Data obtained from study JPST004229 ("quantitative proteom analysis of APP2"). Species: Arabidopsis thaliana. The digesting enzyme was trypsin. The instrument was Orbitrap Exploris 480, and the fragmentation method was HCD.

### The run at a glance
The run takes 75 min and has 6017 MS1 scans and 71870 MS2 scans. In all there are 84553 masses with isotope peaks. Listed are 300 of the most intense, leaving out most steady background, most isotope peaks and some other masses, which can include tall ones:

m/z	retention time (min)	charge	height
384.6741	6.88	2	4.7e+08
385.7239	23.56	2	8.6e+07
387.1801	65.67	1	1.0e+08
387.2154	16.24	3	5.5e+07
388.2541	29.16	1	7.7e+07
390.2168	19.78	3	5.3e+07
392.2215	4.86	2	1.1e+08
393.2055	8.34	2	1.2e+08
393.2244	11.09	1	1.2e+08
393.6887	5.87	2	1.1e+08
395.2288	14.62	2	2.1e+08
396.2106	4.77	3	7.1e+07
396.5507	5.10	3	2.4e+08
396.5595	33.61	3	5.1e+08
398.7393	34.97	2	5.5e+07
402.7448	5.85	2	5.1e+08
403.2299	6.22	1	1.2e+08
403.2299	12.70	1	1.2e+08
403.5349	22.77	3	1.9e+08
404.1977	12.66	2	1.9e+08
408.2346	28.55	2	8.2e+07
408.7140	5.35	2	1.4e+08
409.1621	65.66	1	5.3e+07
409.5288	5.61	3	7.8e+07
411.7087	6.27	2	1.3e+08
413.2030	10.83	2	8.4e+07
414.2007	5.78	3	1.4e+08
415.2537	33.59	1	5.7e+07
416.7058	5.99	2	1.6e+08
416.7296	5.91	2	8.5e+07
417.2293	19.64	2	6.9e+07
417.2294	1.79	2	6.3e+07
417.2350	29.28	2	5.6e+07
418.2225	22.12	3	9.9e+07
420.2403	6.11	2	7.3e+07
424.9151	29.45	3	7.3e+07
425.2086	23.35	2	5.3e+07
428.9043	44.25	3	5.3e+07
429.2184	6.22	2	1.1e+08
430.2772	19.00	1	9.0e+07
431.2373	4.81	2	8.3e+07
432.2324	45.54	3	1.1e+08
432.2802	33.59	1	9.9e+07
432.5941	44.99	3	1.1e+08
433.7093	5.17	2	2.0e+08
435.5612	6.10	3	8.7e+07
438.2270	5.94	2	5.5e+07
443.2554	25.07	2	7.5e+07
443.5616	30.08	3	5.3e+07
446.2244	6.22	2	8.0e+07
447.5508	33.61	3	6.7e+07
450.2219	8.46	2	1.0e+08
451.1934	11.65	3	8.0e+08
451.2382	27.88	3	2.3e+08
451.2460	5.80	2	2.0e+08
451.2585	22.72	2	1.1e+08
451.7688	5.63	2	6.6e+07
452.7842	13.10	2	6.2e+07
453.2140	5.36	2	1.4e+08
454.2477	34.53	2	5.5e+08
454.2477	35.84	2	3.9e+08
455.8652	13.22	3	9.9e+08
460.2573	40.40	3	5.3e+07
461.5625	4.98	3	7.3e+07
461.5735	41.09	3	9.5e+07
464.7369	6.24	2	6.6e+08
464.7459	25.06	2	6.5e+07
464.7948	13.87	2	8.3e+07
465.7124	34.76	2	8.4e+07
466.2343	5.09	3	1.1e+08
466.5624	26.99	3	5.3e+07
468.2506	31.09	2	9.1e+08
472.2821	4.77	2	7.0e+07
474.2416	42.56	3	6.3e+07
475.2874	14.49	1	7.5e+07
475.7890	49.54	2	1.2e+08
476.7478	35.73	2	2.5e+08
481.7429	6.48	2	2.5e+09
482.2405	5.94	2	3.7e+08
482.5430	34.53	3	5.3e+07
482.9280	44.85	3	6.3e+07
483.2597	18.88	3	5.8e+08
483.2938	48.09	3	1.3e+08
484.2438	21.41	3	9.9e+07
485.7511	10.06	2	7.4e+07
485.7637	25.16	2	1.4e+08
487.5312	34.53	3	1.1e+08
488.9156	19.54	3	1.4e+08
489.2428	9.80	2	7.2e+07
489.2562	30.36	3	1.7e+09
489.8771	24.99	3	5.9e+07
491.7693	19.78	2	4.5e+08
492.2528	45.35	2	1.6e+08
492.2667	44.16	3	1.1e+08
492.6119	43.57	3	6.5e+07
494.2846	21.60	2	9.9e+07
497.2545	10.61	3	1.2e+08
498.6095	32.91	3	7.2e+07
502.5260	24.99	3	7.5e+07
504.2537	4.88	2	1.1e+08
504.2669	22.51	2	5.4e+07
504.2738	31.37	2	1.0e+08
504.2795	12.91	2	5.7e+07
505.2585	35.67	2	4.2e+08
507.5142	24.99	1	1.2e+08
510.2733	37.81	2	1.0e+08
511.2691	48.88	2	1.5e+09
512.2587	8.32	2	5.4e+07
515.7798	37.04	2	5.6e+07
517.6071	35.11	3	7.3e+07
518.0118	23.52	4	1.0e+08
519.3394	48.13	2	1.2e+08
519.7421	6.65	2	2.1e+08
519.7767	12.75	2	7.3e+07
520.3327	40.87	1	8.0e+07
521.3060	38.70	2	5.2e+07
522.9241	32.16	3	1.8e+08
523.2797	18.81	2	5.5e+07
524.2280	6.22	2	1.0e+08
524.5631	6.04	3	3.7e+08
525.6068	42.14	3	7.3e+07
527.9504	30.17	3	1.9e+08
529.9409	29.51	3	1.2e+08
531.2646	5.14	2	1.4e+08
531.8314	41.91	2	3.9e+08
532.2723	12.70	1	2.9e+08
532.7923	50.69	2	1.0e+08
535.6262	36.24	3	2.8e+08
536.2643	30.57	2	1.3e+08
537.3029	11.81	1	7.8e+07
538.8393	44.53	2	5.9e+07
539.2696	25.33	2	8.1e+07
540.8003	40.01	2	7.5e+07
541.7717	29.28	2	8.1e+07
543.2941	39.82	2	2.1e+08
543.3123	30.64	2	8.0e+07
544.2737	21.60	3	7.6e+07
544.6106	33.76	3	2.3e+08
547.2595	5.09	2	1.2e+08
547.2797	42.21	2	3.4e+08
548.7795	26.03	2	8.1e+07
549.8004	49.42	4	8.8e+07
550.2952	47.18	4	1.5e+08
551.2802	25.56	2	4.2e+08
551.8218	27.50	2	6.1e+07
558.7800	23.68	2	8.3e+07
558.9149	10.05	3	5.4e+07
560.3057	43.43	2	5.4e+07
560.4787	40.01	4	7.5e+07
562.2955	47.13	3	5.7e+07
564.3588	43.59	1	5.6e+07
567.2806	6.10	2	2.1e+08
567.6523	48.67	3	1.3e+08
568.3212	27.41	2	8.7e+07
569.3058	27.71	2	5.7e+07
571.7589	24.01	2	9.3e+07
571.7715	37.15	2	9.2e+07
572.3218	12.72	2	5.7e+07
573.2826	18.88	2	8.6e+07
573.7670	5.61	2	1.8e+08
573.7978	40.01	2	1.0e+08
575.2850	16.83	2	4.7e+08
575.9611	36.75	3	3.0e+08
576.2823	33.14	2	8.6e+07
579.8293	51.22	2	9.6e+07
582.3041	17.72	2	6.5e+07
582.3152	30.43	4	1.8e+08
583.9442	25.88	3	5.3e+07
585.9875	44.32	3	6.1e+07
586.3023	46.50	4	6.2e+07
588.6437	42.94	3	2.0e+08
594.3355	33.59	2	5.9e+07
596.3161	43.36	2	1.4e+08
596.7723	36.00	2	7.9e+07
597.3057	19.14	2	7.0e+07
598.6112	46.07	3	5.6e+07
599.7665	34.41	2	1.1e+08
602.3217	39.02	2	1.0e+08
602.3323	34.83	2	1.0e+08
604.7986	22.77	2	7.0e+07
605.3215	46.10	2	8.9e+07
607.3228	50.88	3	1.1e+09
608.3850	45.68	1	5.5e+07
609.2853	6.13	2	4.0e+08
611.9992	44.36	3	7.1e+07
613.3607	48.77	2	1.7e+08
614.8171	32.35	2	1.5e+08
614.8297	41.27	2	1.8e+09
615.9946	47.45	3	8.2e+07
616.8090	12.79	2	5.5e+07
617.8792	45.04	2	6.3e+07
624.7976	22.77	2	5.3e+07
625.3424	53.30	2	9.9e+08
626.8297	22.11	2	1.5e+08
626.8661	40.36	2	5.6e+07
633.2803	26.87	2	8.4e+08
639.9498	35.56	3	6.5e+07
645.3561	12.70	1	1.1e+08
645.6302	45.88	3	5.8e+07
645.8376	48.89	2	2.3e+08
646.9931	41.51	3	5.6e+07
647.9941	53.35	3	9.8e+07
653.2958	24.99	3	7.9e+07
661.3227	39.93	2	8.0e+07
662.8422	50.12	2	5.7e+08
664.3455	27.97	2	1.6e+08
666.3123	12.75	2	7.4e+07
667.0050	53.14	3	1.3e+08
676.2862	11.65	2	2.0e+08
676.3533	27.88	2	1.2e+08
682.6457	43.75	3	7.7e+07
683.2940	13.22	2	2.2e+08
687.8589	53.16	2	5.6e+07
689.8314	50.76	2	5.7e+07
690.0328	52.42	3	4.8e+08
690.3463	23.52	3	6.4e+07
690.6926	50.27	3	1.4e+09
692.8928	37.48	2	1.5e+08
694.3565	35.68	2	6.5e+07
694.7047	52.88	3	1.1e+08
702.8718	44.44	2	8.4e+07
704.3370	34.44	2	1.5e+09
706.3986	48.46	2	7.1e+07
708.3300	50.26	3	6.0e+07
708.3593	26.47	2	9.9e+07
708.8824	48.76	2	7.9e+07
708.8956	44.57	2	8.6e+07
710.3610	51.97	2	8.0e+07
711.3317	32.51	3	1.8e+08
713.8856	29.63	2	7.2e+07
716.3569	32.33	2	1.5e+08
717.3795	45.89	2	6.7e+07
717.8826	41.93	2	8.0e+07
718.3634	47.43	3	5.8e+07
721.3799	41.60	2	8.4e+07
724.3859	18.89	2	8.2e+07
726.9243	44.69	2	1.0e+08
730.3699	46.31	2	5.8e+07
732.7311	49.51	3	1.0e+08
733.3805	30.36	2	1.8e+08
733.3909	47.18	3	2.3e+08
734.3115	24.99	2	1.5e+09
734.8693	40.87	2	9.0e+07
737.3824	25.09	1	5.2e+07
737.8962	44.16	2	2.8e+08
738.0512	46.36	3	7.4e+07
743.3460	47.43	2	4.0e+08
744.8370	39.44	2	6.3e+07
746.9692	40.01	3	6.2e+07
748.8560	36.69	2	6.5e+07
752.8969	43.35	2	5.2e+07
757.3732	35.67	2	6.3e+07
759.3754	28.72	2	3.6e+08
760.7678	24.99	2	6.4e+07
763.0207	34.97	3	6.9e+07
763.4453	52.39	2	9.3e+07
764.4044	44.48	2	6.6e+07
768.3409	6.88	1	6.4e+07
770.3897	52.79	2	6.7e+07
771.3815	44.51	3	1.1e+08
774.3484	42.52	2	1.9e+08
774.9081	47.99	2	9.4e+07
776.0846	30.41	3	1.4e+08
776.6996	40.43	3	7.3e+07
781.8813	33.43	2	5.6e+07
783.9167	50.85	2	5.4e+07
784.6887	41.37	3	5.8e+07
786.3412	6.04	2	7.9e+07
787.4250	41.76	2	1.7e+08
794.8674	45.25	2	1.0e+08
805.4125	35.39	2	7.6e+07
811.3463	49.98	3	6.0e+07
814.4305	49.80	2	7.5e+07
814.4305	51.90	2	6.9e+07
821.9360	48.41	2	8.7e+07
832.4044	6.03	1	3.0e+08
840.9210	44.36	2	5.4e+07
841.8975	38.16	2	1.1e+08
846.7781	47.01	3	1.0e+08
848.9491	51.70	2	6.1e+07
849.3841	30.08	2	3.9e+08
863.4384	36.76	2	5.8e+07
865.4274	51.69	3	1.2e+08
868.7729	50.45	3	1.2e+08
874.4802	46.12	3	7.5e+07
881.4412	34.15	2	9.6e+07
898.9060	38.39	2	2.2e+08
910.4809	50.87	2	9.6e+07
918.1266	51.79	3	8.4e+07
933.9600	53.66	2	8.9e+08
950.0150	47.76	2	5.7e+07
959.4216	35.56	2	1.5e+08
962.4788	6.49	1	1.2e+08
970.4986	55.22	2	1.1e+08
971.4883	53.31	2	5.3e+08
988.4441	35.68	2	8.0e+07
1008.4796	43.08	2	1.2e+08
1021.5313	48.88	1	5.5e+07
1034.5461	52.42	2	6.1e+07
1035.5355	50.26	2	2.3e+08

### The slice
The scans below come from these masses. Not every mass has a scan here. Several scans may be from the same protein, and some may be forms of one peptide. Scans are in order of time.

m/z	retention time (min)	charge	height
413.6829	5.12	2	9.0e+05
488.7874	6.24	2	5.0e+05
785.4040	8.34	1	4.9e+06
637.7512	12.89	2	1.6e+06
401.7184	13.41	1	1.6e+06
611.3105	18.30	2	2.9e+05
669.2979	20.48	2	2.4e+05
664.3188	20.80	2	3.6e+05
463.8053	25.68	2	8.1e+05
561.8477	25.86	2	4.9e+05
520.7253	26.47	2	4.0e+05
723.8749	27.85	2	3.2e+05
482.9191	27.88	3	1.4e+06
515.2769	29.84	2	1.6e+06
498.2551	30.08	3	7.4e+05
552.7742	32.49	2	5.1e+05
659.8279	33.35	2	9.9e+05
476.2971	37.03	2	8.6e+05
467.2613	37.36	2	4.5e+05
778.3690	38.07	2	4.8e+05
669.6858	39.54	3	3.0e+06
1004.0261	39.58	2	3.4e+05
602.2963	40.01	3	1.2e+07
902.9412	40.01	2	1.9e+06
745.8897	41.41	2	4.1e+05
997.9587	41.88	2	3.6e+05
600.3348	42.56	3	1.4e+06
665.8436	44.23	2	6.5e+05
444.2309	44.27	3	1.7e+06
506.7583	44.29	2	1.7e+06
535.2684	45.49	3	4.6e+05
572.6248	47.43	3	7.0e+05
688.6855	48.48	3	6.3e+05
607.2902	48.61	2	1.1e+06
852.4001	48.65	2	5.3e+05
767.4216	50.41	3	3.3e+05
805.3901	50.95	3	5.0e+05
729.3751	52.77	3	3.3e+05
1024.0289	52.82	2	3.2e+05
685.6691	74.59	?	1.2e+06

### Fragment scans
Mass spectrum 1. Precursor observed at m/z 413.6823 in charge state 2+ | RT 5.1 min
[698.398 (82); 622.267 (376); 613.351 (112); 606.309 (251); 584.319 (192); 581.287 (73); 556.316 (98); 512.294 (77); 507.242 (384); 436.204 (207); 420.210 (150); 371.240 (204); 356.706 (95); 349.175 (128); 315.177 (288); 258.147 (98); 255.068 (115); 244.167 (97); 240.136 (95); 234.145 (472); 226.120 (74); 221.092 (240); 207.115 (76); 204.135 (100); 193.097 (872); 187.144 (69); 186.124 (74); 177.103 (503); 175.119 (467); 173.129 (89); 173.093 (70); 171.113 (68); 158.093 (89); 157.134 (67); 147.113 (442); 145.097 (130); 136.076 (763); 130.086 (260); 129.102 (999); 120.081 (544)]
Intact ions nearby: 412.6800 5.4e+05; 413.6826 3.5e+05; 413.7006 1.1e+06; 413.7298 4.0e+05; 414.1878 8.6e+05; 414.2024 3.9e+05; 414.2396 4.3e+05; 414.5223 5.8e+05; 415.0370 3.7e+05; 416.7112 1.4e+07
Likeliest peptide: GFSDSGEK
Match probability: 0.70
Other possibilities: none in contention
Assigned peaks: 129.102 y1-H2O; 120.081 immonium F; 177.103 a2; 147.113 y1; 622.267 y6; 130.086 y1-NH3; 420.210 y4; 258.147 y2-H2O

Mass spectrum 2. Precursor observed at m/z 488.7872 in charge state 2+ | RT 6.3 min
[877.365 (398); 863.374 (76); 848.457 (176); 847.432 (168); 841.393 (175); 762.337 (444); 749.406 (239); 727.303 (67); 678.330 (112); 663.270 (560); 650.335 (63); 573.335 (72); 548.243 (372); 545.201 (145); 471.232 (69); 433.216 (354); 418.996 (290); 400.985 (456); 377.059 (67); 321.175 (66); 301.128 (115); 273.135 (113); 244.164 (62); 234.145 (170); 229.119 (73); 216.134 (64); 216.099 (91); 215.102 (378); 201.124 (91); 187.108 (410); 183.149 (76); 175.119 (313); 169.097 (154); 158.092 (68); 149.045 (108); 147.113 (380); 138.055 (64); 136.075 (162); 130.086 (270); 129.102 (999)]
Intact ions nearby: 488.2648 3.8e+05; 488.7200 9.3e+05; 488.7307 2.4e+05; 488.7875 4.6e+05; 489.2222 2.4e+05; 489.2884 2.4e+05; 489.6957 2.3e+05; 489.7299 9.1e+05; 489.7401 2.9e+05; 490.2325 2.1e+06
Likeliest peptide: KVVEVSTSK
Match probability: 0.99
Other possibilities: none in contention
Assigned peaks: 129.102 y1-H2O; 147.113 y1; 130.086 y1-NH3; 749.406 y7; 234.145 y2; 216.134 y2-H2O; 650.335 y6

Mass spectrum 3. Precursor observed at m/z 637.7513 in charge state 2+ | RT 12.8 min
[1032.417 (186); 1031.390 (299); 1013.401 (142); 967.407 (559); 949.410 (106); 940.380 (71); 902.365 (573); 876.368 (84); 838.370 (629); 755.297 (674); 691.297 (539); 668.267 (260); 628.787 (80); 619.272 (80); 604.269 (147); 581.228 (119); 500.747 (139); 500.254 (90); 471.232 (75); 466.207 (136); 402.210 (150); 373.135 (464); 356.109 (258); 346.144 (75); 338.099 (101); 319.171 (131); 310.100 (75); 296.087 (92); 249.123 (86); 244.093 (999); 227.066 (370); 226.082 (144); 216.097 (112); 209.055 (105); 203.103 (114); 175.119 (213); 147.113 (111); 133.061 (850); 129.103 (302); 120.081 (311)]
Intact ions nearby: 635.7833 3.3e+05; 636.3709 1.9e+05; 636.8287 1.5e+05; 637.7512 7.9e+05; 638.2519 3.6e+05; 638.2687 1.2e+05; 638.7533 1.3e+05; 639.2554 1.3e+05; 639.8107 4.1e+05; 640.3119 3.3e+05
Likeliest peptide: DQEFSSDM[Oxidation]GSR
Match probability: 0.99
Other possibilities: none in contention
Assigned peaks: 244.093 b2; 755.297 y7; 838.370 y8-CH4SO; 902.365 y8; 967.407 y9-CH4SO; 691.297 y7-CH4SO; 373.135 b3; 227.066 b2-NH3; 120.081 immonium F; 668.267 y6; 356.109 b3-NH3; 175.119 y1; 402.210 y4-CH4SO; 604.269 y6-CH4SO; 226.082 b2-H2O; 1013.401 y9-H2O; 466.207 y4; 319.171 y3; 581.228 y5; 216.097 a2

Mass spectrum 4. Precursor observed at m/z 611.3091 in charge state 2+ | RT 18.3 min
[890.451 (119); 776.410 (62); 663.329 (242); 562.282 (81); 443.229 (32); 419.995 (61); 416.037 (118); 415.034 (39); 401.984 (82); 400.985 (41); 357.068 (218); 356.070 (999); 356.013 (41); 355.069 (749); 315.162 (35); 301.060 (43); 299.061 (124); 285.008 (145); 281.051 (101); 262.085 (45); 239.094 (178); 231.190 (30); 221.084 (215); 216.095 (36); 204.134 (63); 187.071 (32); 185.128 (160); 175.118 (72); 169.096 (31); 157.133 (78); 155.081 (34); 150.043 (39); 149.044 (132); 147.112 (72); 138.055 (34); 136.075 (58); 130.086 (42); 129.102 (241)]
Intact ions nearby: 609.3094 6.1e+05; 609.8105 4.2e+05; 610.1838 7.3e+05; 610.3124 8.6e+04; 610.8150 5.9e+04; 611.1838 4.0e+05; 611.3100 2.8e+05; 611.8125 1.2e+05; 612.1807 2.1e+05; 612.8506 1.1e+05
Likeliest peptide: LAM[Oxidation]NITTEQGK
Match probability: 0.99
Other possibilities: none in contention
Assigned peaks: 663.329 y6; 129.102 y1-H2O; 185.128 b2; 890.451 y8; 562.282 y5; 157.133 a2; 147.112 y1; 204.134 y2; 776.410 y7; 130.086 y1-NH3; 315.162 y3-NH3

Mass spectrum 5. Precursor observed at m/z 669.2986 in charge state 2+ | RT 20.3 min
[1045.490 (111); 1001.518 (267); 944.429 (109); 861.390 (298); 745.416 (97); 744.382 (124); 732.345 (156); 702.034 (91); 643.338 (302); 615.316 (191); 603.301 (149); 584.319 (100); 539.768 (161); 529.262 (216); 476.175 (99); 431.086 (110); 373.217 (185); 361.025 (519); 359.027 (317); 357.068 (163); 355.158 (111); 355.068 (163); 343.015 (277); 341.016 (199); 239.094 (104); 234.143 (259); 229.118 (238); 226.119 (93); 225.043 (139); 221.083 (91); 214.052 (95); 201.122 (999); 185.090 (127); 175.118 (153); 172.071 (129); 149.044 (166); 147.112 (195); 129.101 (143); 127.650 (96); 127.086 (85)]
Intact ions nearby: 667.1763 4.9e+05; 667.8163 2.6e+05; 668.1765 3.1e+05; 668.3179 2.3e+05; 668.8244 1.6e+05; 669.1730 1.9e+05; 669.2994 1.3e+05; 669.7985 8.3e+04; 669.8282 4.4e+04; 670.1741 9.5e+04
Likeliest peptide: DITM[Oxidation]EETEPTR
Match probability: 0.99
Other possibilities: none in contention
Assigned peaks: 201.122 a2; 861.390 y7; 229.118 b2; 373.217 y3; 732.345 y6; 175.118 y1; 603.301 y5; 944.429 y8-CH4SO

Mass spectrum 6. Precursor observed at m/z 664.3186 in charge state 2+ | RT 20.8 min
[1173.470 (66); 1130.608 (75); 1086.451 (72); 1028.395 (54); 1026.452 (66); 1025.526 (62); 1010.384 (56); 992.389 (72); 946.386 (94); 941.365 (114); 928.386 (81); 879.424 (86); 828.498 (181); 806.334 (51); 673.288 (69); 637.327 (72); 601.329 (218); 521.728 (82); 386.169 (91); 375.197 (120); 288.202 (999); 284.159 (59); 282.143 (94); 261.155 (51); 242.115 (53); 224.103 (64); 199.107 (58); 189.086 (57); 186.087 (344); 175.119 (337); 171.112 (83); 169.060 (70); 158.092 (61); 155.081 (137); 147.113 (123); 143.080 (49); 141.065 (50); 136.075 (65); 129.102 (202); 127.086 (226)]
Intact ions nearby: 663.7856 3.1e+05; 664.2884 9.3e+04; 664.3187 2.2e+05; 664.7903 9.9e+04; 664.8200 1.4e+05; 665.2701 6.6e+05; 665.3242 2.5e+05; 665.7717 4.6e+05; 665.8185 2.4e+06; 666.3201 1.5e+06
Likeliest peptide: TSLM[Oxidation]NQYVNNK
Match probability: 0.99
Other possibilities: none in contention
Assigned peaks: 129.102 y1-H2O; 147.113 y1; 375.197 y3; 879.424 y7; 637.327 y5; 673.288 b6-H2O; 1026.452 y8; 136.075 immonium Y; 284.159 b3-H2O; 189.086 b2; 261.155 y2

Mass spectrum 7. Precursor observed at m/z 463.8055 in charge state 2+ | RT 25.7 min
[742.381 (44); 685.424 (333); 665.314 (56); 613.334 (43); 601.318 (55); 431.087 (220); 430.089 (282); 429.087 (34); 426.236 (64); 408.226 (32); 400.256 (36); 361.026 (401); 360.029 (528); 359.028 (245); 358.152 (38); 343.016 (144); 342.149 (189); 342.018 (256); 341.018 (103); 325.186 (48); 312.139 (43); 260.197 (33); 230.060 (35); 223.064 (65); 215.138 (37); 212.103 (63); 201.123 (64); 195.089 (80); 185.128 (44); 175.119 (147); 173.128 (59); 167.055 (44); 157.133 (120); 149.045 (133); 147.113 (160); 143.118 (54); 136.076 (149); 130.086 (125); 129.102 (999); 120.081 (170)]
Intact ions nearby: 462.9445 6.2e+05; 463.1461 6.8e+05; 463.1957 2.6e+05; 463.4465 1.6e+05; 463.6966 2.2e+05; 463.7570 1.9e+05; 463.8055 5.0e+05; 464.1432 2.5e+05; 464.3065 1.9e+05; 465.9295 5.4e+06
Likeliest peptide: LKPNLTLK
Match probability: 0.90
Other possibilities: none in contention
Assigned peaks: 129.102 y1-H2O; 685.424 y6; 147.113 y1; 130.086 y1-NH3; 260.197 y2

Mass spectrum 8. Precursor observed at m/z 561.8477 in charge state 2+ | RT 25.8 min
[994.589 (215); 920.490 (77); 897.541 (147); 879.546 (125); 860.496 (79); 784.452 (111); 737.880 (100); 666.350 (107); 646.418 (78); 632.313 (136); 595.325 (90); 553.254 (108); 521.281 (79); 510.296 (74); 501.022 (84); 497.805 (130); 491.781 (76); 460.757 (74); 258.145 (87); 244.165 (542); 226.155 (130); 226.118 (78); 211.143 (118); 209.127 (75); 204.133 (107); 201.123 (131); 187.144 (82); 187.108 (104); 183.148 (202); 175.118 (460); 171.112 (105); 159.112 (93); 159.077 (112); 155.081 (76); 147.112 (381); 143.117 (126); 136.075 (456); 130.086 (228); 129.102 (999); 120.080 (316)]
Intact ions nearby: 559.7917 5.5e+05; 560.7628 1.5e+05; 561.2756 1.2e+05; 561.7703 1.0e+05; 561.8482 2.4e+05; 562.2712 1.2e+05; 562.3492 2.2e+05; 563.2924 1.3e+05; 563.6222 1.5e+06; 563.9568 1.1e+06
Likeliest peptide: KPLVEAVAAPK
Match probability: 0.99
Other possibilities: none in contention
Assigned peaks: 129.102 y1-H2O; 244.165 y2; 147.112 y1; 130.086 y1-NH3; 994.589 y10; 897.541 y9; 226.155 b2; 497.805 y10 2+; 879.546 b9; 784.452 y8; 209.127 b2-NH3; 510.296 int. PLVEA

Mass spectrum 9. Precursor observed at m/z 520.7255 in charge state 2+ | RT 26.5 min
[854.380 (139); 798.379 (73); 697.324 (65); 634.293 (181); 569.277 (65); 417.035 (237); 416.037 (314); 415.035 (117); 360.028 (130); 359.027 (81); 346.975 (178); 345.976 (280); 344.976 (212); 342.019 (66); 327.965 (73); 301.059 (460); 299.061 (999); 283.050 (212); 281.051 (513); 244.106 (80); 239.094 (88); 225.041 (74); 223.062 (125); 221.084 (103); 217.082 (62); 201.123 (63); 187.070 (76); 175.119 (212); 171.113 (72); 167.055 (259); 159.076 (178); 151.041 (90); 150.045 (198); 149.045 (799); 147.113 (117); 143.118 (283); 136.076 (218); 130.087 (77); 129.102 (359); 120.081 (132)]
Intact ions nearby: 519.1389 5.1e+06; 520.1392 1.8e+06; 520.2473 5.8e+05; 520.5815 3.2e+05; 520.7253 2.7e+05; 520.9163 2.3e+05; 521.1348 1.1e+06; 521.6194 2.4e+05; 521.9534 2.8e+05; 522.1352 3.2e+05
Likeliest peptide: DAGYSGWER
Match probability: 0.90
Other possibilities: none in contention
Assigned peaks: 136.076 immonium Y; 175.119 y1; 634.293 y5; 159.076 a2; 854.380 y7; 187.070 b2

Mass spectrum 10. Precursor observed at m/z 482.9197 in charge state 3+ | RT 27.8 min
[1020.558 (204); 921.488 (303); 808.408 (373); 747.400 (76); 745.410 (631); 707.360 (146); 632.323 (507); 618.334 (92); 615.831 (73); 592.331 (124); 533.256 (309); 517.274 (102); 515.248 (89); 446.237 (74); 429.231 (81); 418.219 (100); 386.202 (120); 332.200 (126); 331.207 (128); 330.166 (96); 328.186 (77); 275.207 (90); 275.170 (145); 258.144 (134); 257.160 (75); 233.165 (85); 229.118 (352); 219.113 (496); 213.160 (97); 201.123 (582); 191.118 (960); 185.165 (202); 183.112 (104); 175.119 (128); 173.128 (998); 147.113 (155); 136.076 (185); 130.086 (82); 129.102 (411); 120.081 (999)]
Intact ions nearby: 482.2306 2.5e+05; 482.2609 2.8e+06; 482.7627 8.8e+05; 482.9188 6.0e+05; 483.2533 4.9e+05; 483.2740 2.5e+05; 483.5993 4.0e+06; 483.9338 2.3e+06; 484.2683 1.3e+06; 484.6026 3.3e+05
Likeliest peptide: KTELLTDEADGVR
Match probability: 0.90
Other possibilities: none in contention
Assigned peaks: 175.119 y1; 331.207 y3; 517.274 y5; 257.160 y2-NH3; 446.237 y4
Likely also present: TVEVVLTDTSEKK (3+, m/z 483.60): 147.113 y1; 201.123 b2; 275.207 y2; 330.166 b3; 592.331 y5; 707.360 y6; 808.408 y7; 921.488 y8; 1020.558 y9

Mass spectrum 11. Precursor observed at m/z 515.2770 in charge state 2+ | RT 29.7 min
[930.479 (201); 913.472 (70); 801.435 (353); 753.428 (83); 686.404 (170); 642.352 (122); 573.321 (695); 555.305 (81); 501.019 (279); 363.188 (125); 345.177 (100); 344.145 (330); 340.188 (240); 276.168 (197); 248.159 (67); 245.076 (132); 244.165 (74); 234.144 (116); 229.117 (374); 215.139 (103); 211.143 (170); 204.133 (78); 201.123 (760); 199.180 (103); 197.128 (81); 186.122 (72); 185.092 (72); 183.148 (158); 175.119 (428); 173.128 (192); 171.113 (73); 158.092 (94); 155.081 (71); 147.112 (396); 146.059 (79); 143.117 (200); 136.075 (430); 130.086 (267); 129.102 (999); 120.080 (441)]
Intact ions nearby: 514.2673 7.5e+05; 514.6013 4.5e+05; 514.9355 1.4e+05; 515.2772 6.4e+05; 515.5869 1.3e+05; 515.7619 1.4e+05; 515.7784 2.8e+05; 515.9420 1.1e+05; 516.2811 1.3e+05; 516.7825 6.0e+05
Likeliest peptide: VEDLPIESK
Match probability: 0.99
Other possibilities: none in contention
Assigned peaks: 129.102 y1-H2O; 201.123 a2; 573.321 y5; 147.112 y1; 229.117 b2; 801.435 y7; 344.145 b3; 130.086 y1-NH3; 340.188 int. PIE; 930.479 y8; 211.143 int. LP; 686.404 y6; 183.148 int. LP-CO; 245.076 int. ED; 363.188 y3; 234.144 y2; 345.177 y3-H2O; 555.305 y5-H2O

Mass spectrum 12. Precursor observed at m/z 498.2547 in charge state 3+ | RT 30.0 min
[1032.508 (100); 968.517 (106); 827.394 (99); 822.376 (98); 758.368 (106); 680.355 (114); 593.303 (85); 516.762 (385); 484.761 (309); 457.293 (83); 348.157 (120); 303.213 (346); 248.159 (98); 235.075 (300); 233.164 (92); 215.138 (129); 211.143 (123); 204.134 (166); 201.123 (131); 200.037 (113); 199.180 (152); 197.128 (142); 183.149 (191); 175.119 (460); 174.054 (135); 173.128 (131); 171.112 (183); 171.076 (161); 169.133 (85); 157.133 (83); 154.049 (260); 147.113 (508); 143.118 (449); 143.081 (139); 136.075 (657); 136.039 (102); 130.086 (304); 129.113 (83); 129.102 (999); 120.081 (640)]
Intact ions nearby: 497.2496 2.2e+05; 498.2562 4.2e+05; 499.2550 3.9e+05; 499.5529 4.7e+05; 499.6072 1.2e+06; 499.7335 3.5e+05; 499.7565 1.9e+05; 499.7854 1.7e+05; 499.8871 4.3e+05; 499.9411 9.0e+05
Likeliest peptide: SM[Oxidation]IIPLM[Oxidation]QEDKR
Match probability: 0.99
Other possibilities: none in contention
Assigned peaks: 175.119 y1; 516.762 y8 2+; 303.213 y2; 484.761 y8-CH4SO 2+; 235.075 b2; 171.076 b2-CH4SO; 348.157 b3; 968.517 y8-CH4SO; 1032.508 y8; 822.376 y6; 129.113 immonium R

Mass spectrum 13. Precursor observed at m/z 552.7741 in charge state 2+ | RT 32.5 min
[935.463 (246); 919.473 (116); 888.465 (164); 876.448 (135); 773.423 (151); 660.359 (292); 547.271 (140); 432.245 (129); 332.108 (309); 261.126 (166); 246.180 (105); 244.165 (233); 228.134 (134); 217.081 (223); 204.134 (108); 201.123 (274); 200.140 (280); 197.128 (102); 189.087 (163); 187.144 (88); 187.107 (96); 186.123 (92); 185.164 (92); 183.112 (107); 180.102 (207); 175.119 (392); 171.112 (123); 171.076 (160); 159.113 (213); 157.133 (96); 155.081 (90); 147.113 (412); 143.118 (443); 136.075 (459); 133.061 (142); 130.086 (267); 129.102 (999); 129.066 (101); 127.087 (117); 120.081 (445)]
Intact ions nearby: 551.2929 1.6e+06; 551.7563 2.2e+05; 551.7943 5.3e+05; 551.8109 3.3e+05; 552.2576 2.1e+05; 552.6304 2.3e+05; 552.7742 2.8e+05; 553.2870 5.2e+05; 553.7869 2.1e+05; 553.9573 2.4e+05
Likeliest peptide: TDDILDGEVK
Match probability: 0.99
Other possibilities: none in contention
Assigned peaks: 129.102 y1-H2O; 147.113 y1; 332.108 b3; 660.359 y6; 130.086 y1-NH3; 217.081 b2; 888.465 y8; 189.087 a2; 547.271 y5; 432.245 y4; 246.180 y2

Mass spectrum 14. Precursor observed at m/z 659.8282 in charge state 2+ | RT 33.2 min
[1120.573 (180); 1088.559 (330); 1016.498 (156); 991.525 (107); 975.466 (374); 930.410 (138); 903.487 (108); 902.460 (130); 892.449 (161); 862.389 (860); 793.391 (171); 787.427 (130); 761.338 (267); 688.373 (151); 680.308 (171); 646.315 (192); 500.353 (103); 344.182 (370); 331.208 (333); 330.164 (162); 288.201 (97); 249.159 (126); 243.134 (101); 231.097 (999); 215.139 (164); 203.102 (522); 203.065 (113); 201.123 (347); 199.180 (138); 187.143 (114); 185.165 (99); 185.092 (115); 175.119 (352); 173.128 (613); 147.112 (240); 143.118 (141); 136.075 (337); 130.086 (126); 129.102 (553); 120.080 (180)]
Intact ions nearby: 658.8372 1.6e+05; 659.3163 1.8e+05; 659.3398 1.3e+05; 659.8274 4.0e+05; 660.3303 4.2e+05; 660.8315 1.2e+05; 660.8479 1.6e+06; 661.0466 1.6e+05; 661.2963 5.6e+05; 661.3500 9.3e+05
Likeliest peptide: TELLTDEADGVR
Match probability: 0.99
Other possibilities: none in contention
Assigned peaks: 231.097 b2; 862.389 y8; 203.102 a2; 975.466 y9; 344.182 b3; 175.119 y1; 331.208 y3; 1088.559 y10; 761.338 y7; 646.315 y6; 215.139 int. LT; 330.164 int. LTD; 187.143 int. LT-CO; 243.134 int. EL

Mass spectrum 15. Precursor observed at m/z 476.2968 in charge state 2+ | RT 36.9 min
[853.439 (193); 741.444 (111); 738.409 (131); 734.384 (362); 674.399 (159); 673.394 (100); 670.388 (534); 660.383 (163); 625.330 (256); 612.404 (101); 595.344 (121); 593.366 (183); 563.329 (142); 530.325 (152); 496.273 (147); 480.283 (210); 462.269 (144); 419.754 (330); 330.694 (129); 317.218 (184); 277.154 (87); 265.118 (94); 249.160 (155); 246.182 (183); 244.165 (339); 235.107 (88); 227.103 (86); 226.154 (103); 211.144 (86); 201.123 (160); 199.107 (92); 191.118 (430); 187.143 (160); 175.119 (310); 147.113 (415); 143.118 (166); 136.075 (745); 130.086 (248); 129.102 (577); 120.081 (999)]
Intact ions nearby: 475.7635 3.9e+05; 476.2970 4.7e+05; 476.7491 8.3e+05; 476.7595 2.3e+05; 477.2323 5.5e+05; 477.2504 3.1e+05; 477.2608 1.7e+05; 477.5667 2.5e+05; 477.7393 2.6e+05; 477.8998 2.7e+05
Likeliest peptide: LPEGVIVPK
Match probability: 0.99
Other possibilities: none in contention
Assigned peaks: 129.102 y1-H2O; 147.113 y1; 244.165 y2; 419.754 y8 2+; 130.086 y1-NH3; 496.273 b5; 741.444 y7; 226.154 y2-H2O; 612.404 y6; 211.144 b2

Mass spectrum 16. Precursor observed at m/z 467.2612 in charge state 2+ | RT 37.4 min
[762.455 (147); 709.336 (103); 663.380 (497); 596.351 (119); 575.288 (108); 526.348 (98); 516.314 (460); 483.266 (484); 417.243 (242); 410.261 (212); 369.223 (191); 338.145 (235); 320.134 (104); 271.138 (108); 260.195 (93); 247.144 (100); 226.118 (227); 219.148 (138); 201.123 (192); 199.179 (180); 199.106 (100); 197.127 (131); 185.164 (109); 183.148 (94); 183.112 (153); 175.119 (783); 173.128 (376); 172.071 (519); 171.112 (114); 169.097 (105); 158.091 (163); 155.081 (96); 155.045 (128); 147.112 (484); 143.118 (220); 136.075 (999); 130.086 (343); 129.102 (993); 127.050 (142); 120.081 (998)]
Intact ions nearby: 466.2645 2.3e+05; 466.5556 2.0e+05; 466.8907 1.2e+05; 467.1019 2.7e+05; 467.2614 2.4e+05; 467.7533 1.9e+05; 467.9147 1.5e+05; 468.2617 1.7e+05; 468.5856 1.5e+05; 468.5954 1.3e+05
Likeliest peptide: GNVFVLER
Match probability: 0.98
Other possibilities: none in contention
Assigned peaks: 120.081 immonium F; 175.119 y1; 172.071 b2; 663.380 y5; 516.314 y4; 417.243 y3; 158.091 y1-NH3; 762.455 y6; 155.045 b2-NH3; 271.138 b3

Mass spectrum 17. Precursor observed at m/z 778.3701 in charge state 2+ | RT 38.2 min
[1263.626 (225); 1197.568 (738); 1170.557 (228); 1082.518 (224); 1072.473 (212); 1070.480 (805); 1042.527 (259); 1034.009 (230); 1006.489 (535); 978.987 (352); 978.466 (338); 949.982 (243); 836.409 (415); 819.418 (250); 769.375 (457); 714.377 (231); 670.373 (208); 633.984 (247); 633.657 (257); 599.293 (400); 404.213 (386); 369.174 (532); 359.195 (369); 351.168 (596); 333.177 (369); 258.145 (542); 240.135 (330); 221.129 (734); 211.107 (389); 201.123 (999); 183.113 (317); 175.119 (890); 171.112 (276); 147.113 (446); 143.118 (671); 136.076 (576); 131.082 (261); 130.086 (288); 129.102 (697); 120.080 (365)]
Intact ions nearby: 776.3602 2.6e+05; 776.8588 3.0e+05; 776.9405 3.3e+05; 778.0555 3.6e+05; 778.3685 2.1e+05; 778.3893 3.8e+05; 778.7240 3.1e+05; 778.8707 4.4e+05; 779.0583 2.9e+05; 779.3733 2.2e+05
Likeliest peptide: EVGTVSM[Oxidation]EW[Trp->Kynurenin]LAGEK
Match probability: 0.40
Other possibilities: none in contention
Assigned peaks: 201.123 a2; 1070.480 y9; 129.102 y1-H2O; 258.145 a3; 369.174 b4-H2O; 147.113 y1; 836.409 y7; 211.107 b2-H2O; 404.213 y4; 333.177 y3; 130.086 y1-NH3; 1263.626 y12-CH4SO

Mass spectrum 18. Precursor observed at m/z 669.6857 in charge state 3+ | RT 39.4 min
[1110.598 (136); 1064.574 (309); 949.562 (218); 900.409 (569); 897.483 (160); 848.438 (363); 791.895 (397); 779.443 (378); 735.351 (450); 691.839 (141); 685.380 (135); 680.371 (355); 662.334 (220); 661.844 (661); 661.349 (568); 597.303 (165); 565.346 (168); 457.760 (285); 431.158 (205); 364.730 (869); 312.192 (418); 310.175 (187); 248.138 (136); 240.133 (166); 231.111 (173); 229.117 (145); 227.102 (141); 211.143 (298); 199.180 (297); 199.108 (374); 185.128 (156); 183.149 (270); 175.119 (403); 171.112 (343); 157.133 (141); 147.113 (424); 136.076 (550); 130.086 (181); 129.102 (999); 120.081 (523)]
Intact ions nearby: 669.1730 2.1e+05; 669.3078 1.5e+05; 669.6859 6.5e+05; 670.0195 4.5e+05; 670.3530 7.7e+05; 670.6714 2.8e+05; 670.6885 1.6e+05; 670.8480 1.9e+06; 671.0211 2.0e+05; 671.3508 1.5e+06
Likeliest peptide: TPLIISGPAEKPSDQYYK
Match probability: 0.90
Other possibilities: none in contention
Assigned peaks: 129.102 y1-H2O; 900.409 y7; 136.076 immonium Y; 735.351 y13 2+; 147.113 y1; 312.192 b3; 791.895 y14 2+; 199.108 b2; 848.438 y15 2+; 171.112 a2; 310.175 y2; 130.086 y1-NH3; 691.839 y12 2+
Likely also present: QFDGLVDVYRK (2+, m/z 670.35): 565.346 y4; 680.371 y5; 779.443 y6; 1064.574 y9

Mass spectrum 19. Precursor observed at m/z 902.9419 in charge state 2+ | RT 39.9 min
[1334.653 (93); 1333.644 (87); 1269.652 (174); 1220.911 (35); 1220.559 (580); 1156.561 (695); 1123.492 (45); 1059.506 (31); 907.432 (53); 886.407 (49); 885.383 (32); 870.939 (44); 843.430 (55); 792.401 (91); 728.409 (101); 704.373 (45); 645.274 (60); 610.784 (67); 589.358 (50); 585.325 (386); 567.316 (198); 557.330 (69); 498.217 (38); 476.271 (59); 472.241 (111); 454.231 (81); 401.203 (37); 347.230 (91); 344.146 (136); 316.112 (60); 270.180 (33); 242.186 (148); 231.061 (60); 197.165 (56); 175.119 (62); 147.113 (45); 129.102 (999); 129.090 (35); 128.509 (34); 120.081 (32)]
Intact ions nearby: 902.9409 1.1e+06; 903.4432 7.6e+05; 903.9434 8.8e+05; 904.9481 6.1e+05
Likeliest peptide: DDLKLPTDDGLTAQM[Oxidation]R
Match probability: 0.99
Other possibilities: none in contention
Assigned peaks: 1156.561 y11-CH4SO; 1220.559 y11; 585.325 b5; 567.316 b5-H2O; 1269.652 y12-CH4SO; 344.146 b3; 472.241 b4; 728.409 y7-CH4SO; 1334.653 y12 13C; 792.401 y7; 1333.644 y12; 454.231 b4-H2O; 557.330 a5; 610.784 y11 2+; 175.119 y1; 231.061 b2; 843.430 y8-CH4SO; 907.432 y8; 870.939 parent-CH4SO 2+; 1059.506 y10-CH4SO

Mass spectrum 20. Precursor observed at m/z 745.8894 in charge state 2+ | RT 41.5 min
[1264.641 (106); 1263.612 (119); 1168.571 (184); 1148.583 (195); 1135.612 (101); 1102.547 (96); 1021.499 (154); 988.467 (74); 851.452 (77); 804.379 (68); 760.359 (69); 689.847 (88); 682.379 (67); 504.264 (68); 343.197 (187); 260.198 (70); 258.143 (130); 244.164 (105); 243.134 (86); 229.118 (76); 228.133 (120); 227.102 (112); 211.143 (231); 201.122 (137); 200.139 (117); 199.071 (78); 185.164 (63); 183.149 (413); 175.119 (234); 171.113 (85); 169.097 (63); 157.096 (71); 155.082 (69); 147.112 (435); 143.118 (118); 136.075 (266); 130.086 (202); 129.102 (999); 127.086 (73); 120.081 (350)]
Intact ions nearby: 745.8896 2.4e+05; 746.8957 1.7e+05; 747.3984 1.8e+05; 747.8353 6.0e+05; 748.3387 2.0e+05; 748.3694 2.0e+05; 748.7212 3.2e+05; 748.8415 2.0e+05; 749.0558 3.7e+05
Likeliest peptide: KVDPEASFIDIEK
Match probability: 0.99
Other possibilities: none in contention
Assigned peaks: 129.102 y1-H2O; 147.112 y1; 120.081 immonium F; 211.143 b2-NH3; 130.086 y1-NH3; 1148.583 y10; 343.197 b3; 258.143 y2-H2O; 1263.612 y11; 1102.547 b10; 851.452 y7; 504.264 y4

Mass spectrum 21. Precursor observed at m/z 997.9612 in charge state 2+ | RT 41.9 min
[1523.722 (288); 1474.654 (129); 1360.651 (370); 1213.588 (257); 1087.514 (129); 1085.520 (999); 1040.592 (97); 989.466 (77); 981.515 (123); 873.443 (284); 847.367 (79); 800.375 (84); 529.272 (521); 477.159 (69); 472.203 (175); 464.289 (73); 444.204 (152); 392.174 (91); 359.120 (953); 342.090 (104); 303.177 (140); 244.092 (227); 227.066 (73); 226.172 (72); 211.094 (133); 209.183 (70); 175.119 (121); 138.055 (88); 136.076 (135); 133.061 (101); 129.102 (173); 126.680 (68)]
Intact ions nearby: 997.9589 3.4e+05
Likeliest peptide: DQDIYFQPDTGSVPEQR
Match probability: 0.99
Other possibilities: none in contention
Assigned peaks: 1085.520 y10; 359.120 b3; 529.272 y4; 1360.651 y12; 1523.722 y13; 873.443 y8; 1213.588 y11; 244.092 b2; 472.203 b4; 303.177 y2; 136.076 immonium Y; 175.119 y1; 342.090 b3-NH3; 227.066 b2-NH3

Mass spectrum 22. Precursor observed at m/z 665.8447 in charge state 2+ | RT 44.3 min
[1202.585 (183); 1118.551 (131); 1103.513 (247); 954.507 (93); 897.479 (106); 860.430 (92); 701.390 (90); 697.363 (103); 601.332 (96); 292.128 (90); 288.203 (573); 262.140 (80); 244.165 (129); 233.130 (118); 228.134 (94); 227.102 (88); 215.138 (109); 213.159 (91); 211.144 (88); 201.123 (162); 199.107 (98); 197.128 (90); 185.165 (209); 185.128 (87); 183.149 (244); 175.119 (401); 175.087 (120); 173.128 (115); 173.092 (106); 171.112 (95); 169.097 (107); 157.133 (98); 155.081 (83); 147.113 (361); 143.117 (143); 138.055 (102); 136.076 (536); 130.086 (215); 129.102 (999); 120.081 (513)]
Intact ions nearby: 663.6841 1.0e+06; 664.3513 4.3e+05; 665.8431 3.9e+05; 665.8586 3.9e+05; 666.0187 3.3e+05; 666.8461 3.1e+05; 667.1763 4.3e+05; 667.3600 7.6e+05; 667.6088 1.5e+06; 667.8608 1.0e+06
Likeliest peptide: KVENYFFDIR
Match probability: 0.99
Other possibilities: none in contention
Assigned peaks: 288.203 y2; 136.076 immonium Y; 120.081 immonium F; 175.119 y1; 1103.513 y8; 1202.585 y9; 697.363 y5; 860.430 y6; 211.144 b2-NH3

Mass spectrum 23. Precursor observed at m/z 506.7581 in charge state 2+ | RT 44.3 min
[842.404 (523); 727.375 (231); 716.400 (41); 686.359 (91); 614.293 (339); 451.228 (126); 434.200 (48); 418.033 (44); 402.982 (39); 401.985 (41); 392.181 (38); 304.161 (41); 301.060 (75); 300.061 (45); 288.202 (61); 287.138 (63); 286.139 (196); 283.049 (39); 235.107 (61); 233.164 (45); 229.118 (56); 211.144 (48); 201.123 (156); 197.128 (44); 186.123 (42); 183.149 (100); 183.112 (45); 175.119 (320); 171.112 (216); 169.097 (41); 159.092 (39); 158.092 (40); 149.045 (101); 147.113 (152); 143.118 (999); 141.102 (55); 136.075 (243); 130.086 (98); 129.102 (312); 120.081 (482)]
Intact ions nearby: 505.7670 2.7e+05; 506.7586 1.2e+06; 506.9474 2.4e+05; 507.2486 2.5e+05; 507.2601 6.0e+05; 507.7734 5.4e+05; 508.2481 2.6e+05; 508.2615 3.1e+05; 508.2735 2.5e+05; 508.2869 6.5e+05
Likeliest peptide: GIDLYFER
Match probability: 0.99
Other possibilities: none in contention
Assigned peaks: 143.118 a2; 842.404 y6; 120.081 immonium F; 614.293 y4; 175.119 y1; 136.075 immonium Y; 727.375 y5; 171.112 b2; 286.139 b3; 201.123 int. ID-CO; 451.228 y3; 287.138 y2-NH3; 229.118 int. ID; 434.200 y3-NH3; 304.161 y2; 158.092 y1-NH3; 392.181 int. DLY

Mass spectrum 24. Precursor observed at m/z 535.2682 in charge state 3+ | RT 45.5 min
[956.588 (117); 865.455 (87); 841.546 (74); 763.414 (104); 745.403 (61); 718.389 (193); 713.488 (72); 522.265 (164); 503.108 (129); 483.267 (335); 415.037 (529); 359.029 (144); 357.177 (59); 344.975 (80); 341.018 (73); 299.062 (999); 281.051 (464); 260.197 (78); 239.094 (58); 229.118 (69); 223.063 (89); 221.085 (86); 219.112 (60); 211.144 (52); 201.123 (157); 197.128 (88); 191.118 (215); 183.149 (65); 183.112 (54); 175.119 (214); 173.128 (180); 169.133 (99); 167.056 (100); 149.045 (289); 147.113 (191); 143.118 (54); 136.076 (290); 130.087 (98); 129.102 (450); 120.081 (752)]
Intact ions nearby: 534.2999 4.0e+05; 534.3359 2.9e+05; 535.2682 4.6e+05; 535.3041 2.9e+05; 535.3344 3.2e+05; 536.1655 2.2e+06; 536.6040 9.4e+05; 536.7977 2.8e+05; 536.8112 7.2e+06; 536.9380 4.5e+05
Likeliest peptide: AFYNDKFPVFAER
Match probability: 0.90
Other possibilities: none in contention
Assigned peaks: 120.081 immonium F; 136.076 immonium Y; 191.118 a2; 175.119 y1; 718.389 y6; 522.265 y4; 865.455 y7; 219.112 b2

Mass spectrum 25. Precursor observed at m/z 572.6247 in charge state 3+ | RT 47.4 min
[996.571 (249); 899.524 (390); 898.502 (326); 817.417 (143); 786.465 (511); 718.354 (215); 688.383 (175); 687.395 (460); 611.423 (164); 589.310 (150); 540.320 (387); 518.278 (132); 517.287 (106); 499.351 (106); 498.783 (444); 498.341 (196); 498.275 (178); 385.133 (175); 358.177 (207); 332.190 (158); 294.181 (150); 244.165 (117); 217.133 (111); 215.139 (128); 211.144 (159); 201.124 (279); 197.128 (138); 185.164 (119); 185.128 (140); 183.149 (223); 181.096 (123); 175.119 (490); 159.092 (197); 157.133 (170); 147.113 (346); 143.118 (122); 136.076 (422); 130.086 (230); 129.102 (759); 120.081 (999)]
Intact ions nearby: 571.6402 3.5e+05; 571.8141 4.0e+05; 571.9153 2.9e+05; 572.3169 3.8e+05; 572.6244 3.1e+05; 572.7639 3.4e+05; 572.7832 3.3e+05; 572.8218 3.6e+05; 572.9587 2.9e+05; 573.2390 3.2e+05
Likeliest peptide: LAEEAVQSAVEAWGQK
Match probability: 0.90
Other possibilities: none in contention
Assigned peaks: 129.102 y1-H2O; 147.113 y1; 130.086 y1-NH3; 718.354 y6; 159.092 immonium W; 157.133 a2; 332.190 y3; 589.310 y5; 817.417 y7; 185.128 b2; 518.278 y4

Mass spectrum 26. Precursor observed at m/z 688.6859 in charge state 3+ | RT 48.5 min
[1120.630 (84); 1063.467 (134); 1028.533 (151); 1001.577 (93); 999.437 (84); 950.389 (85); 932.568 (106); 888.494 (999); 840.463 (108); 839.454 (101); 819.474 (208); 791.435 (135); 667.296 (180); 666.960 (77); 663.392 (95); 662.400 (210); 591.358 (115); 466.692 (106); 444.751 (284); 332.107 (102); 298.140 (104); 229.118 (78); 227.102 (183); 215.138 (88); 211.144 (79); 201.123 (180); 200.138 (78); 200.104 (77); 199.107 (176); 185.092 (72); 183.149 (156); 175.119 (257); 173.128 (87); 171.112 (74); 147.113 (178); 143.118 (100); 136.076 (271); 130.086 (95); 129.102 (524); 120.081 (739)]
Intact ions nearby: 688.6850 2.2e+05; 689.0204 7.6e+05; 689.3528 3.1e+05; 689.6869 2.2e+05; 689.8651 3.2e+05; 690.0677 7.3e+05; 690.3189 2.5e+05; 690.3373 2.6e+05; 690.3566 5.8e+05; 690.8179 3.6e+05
Likeliest peptide: AQKGESM[Oxidation]DSLLPEAFAVVR
Match probability: 0.90
Other possibilities: none in contention
Assigned peaks: 888.494 y8; 120.081 immonium F; 444.751 y8 2+; 175.119 y1; 662.400 y6; 227.102 int. PE; 201.123 int. SL; 199.107 int. PE-CO; 183.149 int. LP-CO; 791.435 y7; 1063.467 b10; 591.358 y5; 466.692 b9-H2O 2+; 298.140 int. PEA; 143.118 int. AV-CO; 1001.577 y9; 173.128 int. SL-CO; 950.389 b9; 211.144 int. LP; 200.104 b2; 171.112 int. AV

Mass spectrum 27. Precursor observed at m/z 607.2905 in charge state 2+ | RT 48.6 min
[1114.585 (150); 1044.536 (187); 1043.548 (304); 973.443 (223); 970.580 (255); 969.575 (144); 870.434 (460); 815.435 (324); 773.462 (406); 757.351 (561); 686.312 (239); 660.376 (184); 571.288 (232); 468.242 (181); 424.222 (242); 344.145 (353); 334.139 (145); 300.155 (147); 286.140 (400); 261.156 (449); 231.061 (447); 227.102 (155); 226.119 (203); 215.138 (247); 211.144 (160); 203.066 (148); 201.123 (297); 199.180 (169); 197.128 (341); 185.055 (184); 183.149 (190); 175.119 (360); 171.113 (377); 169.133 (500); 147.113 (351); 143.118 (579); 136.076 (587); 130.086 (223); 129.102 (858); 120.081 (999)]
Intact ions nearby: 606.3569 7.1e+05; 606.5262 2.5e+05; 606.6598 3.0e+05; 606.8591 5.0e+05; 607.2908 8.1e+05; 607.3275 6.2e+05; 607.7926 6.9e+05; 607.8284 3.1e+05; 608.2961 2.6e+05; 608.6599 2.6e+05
Likeliest peptide: DDILADFYNK
Match probability: 0.99
Other possibilities: none in contention
Assigned peaks: 120.081 immonium F; 129.102 y1-H2O; 136.076 immonium Y; 757.351 y6; 870.434 y7; 261.156 y2; 231.061 b2; 344.145 b3; 147.113 y1; 424.222 y3; 686.312 y5; 571.288 y4; 130.086 y1-NH3; 203.066 a2; 300.155 int. LAD; 334.139 int. ADF

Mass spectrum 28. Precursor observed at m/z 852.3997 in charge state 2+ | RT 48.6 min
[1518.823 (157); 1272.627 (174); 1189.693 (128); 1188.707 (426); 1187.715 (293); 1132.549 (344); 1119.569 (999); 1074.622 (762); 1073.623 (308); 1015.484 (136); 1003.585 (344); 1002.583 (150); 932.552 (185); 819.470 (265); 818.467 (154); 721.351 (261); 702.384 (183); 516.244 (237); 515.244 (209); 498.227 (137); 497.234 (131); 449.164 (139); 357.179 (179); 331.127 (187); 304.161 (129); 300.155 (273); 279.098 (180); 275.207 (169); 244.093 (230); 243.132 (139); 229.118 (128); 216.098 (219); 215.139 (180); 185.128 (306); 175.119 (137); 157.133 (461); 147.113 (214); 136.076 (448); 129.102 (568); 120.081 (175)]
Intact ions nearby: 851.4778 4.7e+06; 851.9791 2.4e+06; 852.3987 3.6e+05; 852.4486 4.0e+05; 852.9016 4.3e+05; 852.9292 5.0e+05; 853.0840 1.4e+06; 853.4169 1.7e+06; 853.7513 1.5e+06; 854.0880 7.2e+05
Likeliest peptide: SESSAVQFFPFNSEK
Match probability: 0.60
Other possibilities: none in contention
Assigned peaks: 129.102 y1-H2O; 721.351 y6; 147.113 y1; 120.081 immonium F; 1015.484 y8
Likely also present: ALDSQIAALSEDIVKK (2+, m/z 850.98): 185.128 b2; 275.207 y2; 300.155 b3; 515.244 b5; 818.467 y7; 1002.583 y9; 1073.623 y10

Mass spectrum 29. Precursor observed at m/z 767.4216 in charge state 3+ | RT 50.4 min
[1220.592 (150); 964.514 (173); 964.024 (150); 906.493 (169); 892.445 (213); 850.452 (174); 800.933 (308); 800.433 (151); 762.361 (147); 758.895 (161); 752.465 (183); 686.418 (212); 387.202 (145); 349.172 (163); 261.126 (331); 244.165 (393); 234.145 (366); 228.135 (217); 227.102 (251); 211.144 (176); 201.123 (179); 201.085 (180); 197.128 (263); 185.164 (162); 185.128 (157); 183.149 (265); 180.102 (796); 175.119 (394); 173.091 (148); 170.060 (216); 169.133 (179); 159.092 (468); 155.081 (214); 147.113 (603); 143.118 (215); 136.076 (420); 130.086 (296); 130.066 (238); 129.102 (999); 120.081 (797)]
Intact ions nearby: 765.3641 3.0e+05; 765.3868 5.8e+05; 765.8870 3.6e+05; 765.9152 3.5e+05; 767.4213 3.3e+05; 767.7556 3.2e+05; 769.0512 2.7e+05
Likeliest peptide: LM[Oxidation]LNLVSDFQQNKPLALNPK at M+1
Match probability: 0.85
Other possibilities: none in contention
Assigned peaks: 129.102 y1-H2O; 120.081 immonium F; 147.113 y1; 244.165 y2; 261.126 b2; 800.933 y14 2+ 13C; 130.086 y1-NH3; 197.128 b2-CH4SO; 752.465 y7; 800.433 y14 2+

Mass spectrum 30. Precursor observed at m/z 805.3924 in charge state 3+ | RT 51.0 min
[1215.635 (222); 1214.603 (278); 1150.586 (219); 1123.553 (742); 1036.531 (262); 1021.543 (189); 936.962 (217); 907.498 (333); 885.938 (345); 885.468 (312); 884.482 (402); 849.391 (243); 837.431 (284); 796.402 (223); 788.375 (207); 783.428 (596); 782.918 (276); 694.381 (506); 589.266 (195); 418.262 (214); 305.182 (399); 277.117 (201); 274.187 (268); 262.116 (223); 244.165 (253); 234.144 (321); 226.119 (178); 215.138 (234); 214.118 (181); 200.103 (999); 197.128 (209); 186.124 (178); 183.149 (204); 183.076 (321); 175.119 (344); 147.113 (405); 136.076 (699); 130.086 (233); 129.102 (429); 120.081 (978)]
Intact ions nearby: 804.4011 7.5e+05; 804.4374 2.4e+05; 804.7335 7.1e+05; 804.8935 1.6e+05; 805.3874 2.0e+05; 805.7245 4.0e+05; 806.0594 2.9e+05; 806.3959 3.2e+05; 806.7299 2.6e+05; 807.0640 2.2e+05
Likeliest peptide: AQLEM[Oxidation]IM[Oxidation]SANGLSENVFEIASK
Match probability: 0.99
Other possibilities: none in contention
Assigned peaks: 200.103 b2; 120.081 immonium F; 1123.553 y10; 694.381 y6; 129.102 y1-H2O; 147.113 y1; 305.182 y3; 907.498 y8; 183.076 b2-NH3; 234.144 y2; 1036.531 y9; 849.391 b7; 130.086 y1-NH3; 418.262 y4; 277.117 int. FE; 589.266 b5; 214.118 int. NV; 186.124 int. NV-CO

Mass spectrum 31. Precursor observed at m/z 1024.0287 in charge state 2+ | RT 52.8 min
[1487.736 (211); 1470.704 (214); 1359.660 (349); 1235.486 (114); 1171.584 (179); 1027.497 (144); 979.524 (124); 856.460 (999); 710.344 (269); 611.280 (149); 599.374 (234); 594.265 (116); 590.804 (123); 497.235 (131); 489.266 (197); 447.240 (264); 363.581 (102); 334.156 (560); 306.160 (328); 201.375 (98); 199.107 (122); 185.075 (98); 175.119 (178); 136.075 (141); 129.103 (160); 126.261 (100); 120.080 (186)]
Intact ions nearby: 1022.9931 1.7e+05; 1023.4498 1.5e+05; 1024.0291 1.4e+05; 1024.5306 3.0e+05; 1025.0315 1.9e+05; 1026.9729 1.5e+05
Likeliest peptide: WFLLQSTSDIPGNVENVK
Match probability: 0.90
Other possibilities: none in contention
Assigned peaks: 856.460 y8; 334.156 b2; 1359.660 y13; 306.160 a2; 447.240 b3; 1470.704 y14-NH3; 1487.736 y14; 489.266 y4; 120.080 immonium F; 1171.584 y11; 129.103 y1-H2O; 611.280 int. PGNVEN; 497.235 int. PGNVE

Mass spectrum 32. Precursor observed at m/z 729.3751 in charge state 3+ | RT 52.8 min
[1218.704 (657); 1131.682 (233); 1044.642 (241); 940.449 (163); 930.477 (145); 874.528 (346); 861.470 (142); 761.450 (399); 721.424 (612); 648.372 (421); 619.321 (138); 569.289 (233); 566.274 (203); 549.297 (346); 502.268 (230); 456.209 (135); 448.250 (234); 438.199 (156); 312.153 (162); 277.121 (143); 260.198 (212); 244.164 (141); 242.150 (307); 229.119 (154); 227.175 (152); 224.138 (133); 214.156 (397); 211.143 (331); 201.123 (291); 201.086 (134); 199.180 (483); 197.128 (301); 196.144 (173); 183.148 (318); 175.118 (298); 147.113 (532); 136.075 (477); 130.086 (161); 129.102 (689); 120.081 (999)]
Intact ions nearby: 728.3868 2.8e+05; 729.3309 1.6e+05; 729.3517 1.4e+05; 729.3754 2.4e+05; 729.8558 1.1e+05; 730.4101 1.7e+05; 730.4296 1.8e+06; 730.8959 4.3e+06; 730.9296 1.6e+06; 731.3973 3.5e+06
Likeliest peptide: unassigned

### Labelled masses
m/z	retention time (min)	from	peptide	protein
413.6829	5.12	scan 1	GFSDSGEK (uncertain)	MOS11, if the peptide is right
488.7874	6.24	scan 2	KVVEVSTSK	ELF5A-2 (or a close relative)
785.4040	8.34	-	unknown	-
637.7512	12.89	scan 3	DQEFSSDM[Oxidation]GSR	MPA1
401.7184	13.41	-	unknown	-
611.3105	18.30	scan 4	LAM[Oxidation]NITTEQGK	ALDH6B2
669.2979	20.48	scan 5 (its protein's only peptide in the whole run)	DITM[Oxidation]EETEPTR	CRY1 (rests on one peptide)
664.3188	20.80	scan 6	TSLM[Oxidation]NQYVNNK	RABG3B
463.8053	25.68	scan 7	LKPNLTLK	F13K23.5
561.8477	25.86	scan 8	KPLVEAVAAPK	F13K23.5
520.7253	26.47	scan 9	DAGYSGWER	hypothetical protein (A0A7G2F1H0)
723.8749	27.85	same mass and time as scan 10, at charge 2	KTELLTDEADGVR	SSL4
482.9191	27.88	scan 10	KTELLTDEADGVR	SSL4
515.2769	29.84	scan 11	VEDLPIESK	SECA1
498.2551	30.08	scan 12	SM[Oxidation]IIPLM[Oxidation]QEDKR	MFP2
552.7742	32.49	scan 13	TDDILDGEVK	MOS11
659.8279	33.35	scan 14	TELLTDEADGVR	SSL4
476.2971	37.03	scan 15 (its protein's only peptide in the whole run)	LPEGVIVPK	OHP1 (rests on one peptide)
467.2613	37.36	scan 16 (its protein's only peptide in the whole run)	GNVFVLER	FBN5 (rests on one peptide)
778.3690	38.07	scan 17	EVGTVSM[Oxidation]EW[Trp->Kynurenin]LAGEK (only a guess)	MPH1, if the peptide is right
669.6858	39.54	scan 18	TPLIISGPAEKPSDQYYK	SECA1
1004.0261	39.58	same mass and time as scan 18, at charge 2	TPLIISGPAEKPSDQYYK	SECA1
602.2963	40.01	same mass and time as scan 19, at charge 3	DDLKLPTDDGLTAQM[Oxidation]R	ELF5A-2
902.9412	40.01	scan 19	DDLKLPTDDGLTAQM[Oxidation]R	ELF5A-2
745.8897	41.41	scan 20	KVDPEASFIDIEK	F13K23.5
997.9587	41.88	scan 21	DQDIYFQPDTGSVPEQR	RABG3B
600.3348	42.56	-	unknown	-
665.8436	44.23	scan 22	KVENYFFDIR	SECA1
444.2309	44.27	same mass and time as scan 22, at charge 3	KVENYFFDIR	SECA1
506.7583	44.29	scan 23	GIDLYFER	MPA1
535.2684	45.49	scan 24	AFYNDKFPVFAER	DELTA-OAT
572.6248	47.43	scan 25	LAEEAVQSAVEAWGQK	SECA1
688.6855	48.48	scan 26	AQKGESM[Oxidation]DSLLPEAFAVVR	SECA1
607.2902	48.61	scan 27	DDILADFYNK	MPA1
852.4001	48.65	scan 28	SESSAVQFFPFNSEK (uncertain)	ACA10, if the peptide is right
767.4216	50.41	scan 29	LM[Oxidation]LNLVSDFQQNKPLALNPK at M+1	MPA1
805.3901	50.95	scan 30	AQLEM[Oxidation]IM[Oxidation]SANGLSENVFEIASK	MPA1
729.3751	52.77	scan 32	unknown	-
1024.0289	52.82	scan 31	WFLLQSTSDIPGNVENVK	MPA1
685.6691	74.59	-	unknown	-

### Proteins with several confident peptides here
- Scans 2 and 19: 2 peptides of Eukaryotic translation initiation factor 5A-2 (ELF5A-2, Q93VP3). These scans cover residues 40-48 and 112-127 of its 159 residues. 1 of the peptides could also come from a close relative.
- Scans 3, 23, 27, 29, 30 and 31: 6 peptides of Puromycin-sensitive aminopeptidase (MPA1, Q8H0S9). These scans cover residues 331-341, 407-414, 587-606, 742-751, 762-779 and 858-879 of its 883 residues.
- Scans 6 and 21: 2 peptides of Ras-related protein RABG3b (RABG3B, O04157). These scans cover residues 22-32 and 182-198 of its 203 residues.
- Scans 7, 8 and 20: 3 peptides of F13K23.5 protein (F13K23.5, Q9LPW9). These scans cover residues 87-99, 160-170 and 199-206 of its 775 residues.
- Scans 10 and 14: 2 peptides of Protein STRICTOSIDINE SYNTHASE-LIKE 4 (SSL4, Q9SD07). These scans cover residues 144-156 of its 370 residues.
- Scans 11, 18, 22, 25 and 26: 5 peptides of Protein translocase subunit SECA1, chloroplastic (SECA1, Q9SYI0). These scans cover residues 128-146, 295-312, 630-645, 759-767 and 779-788 of its 1022 residues.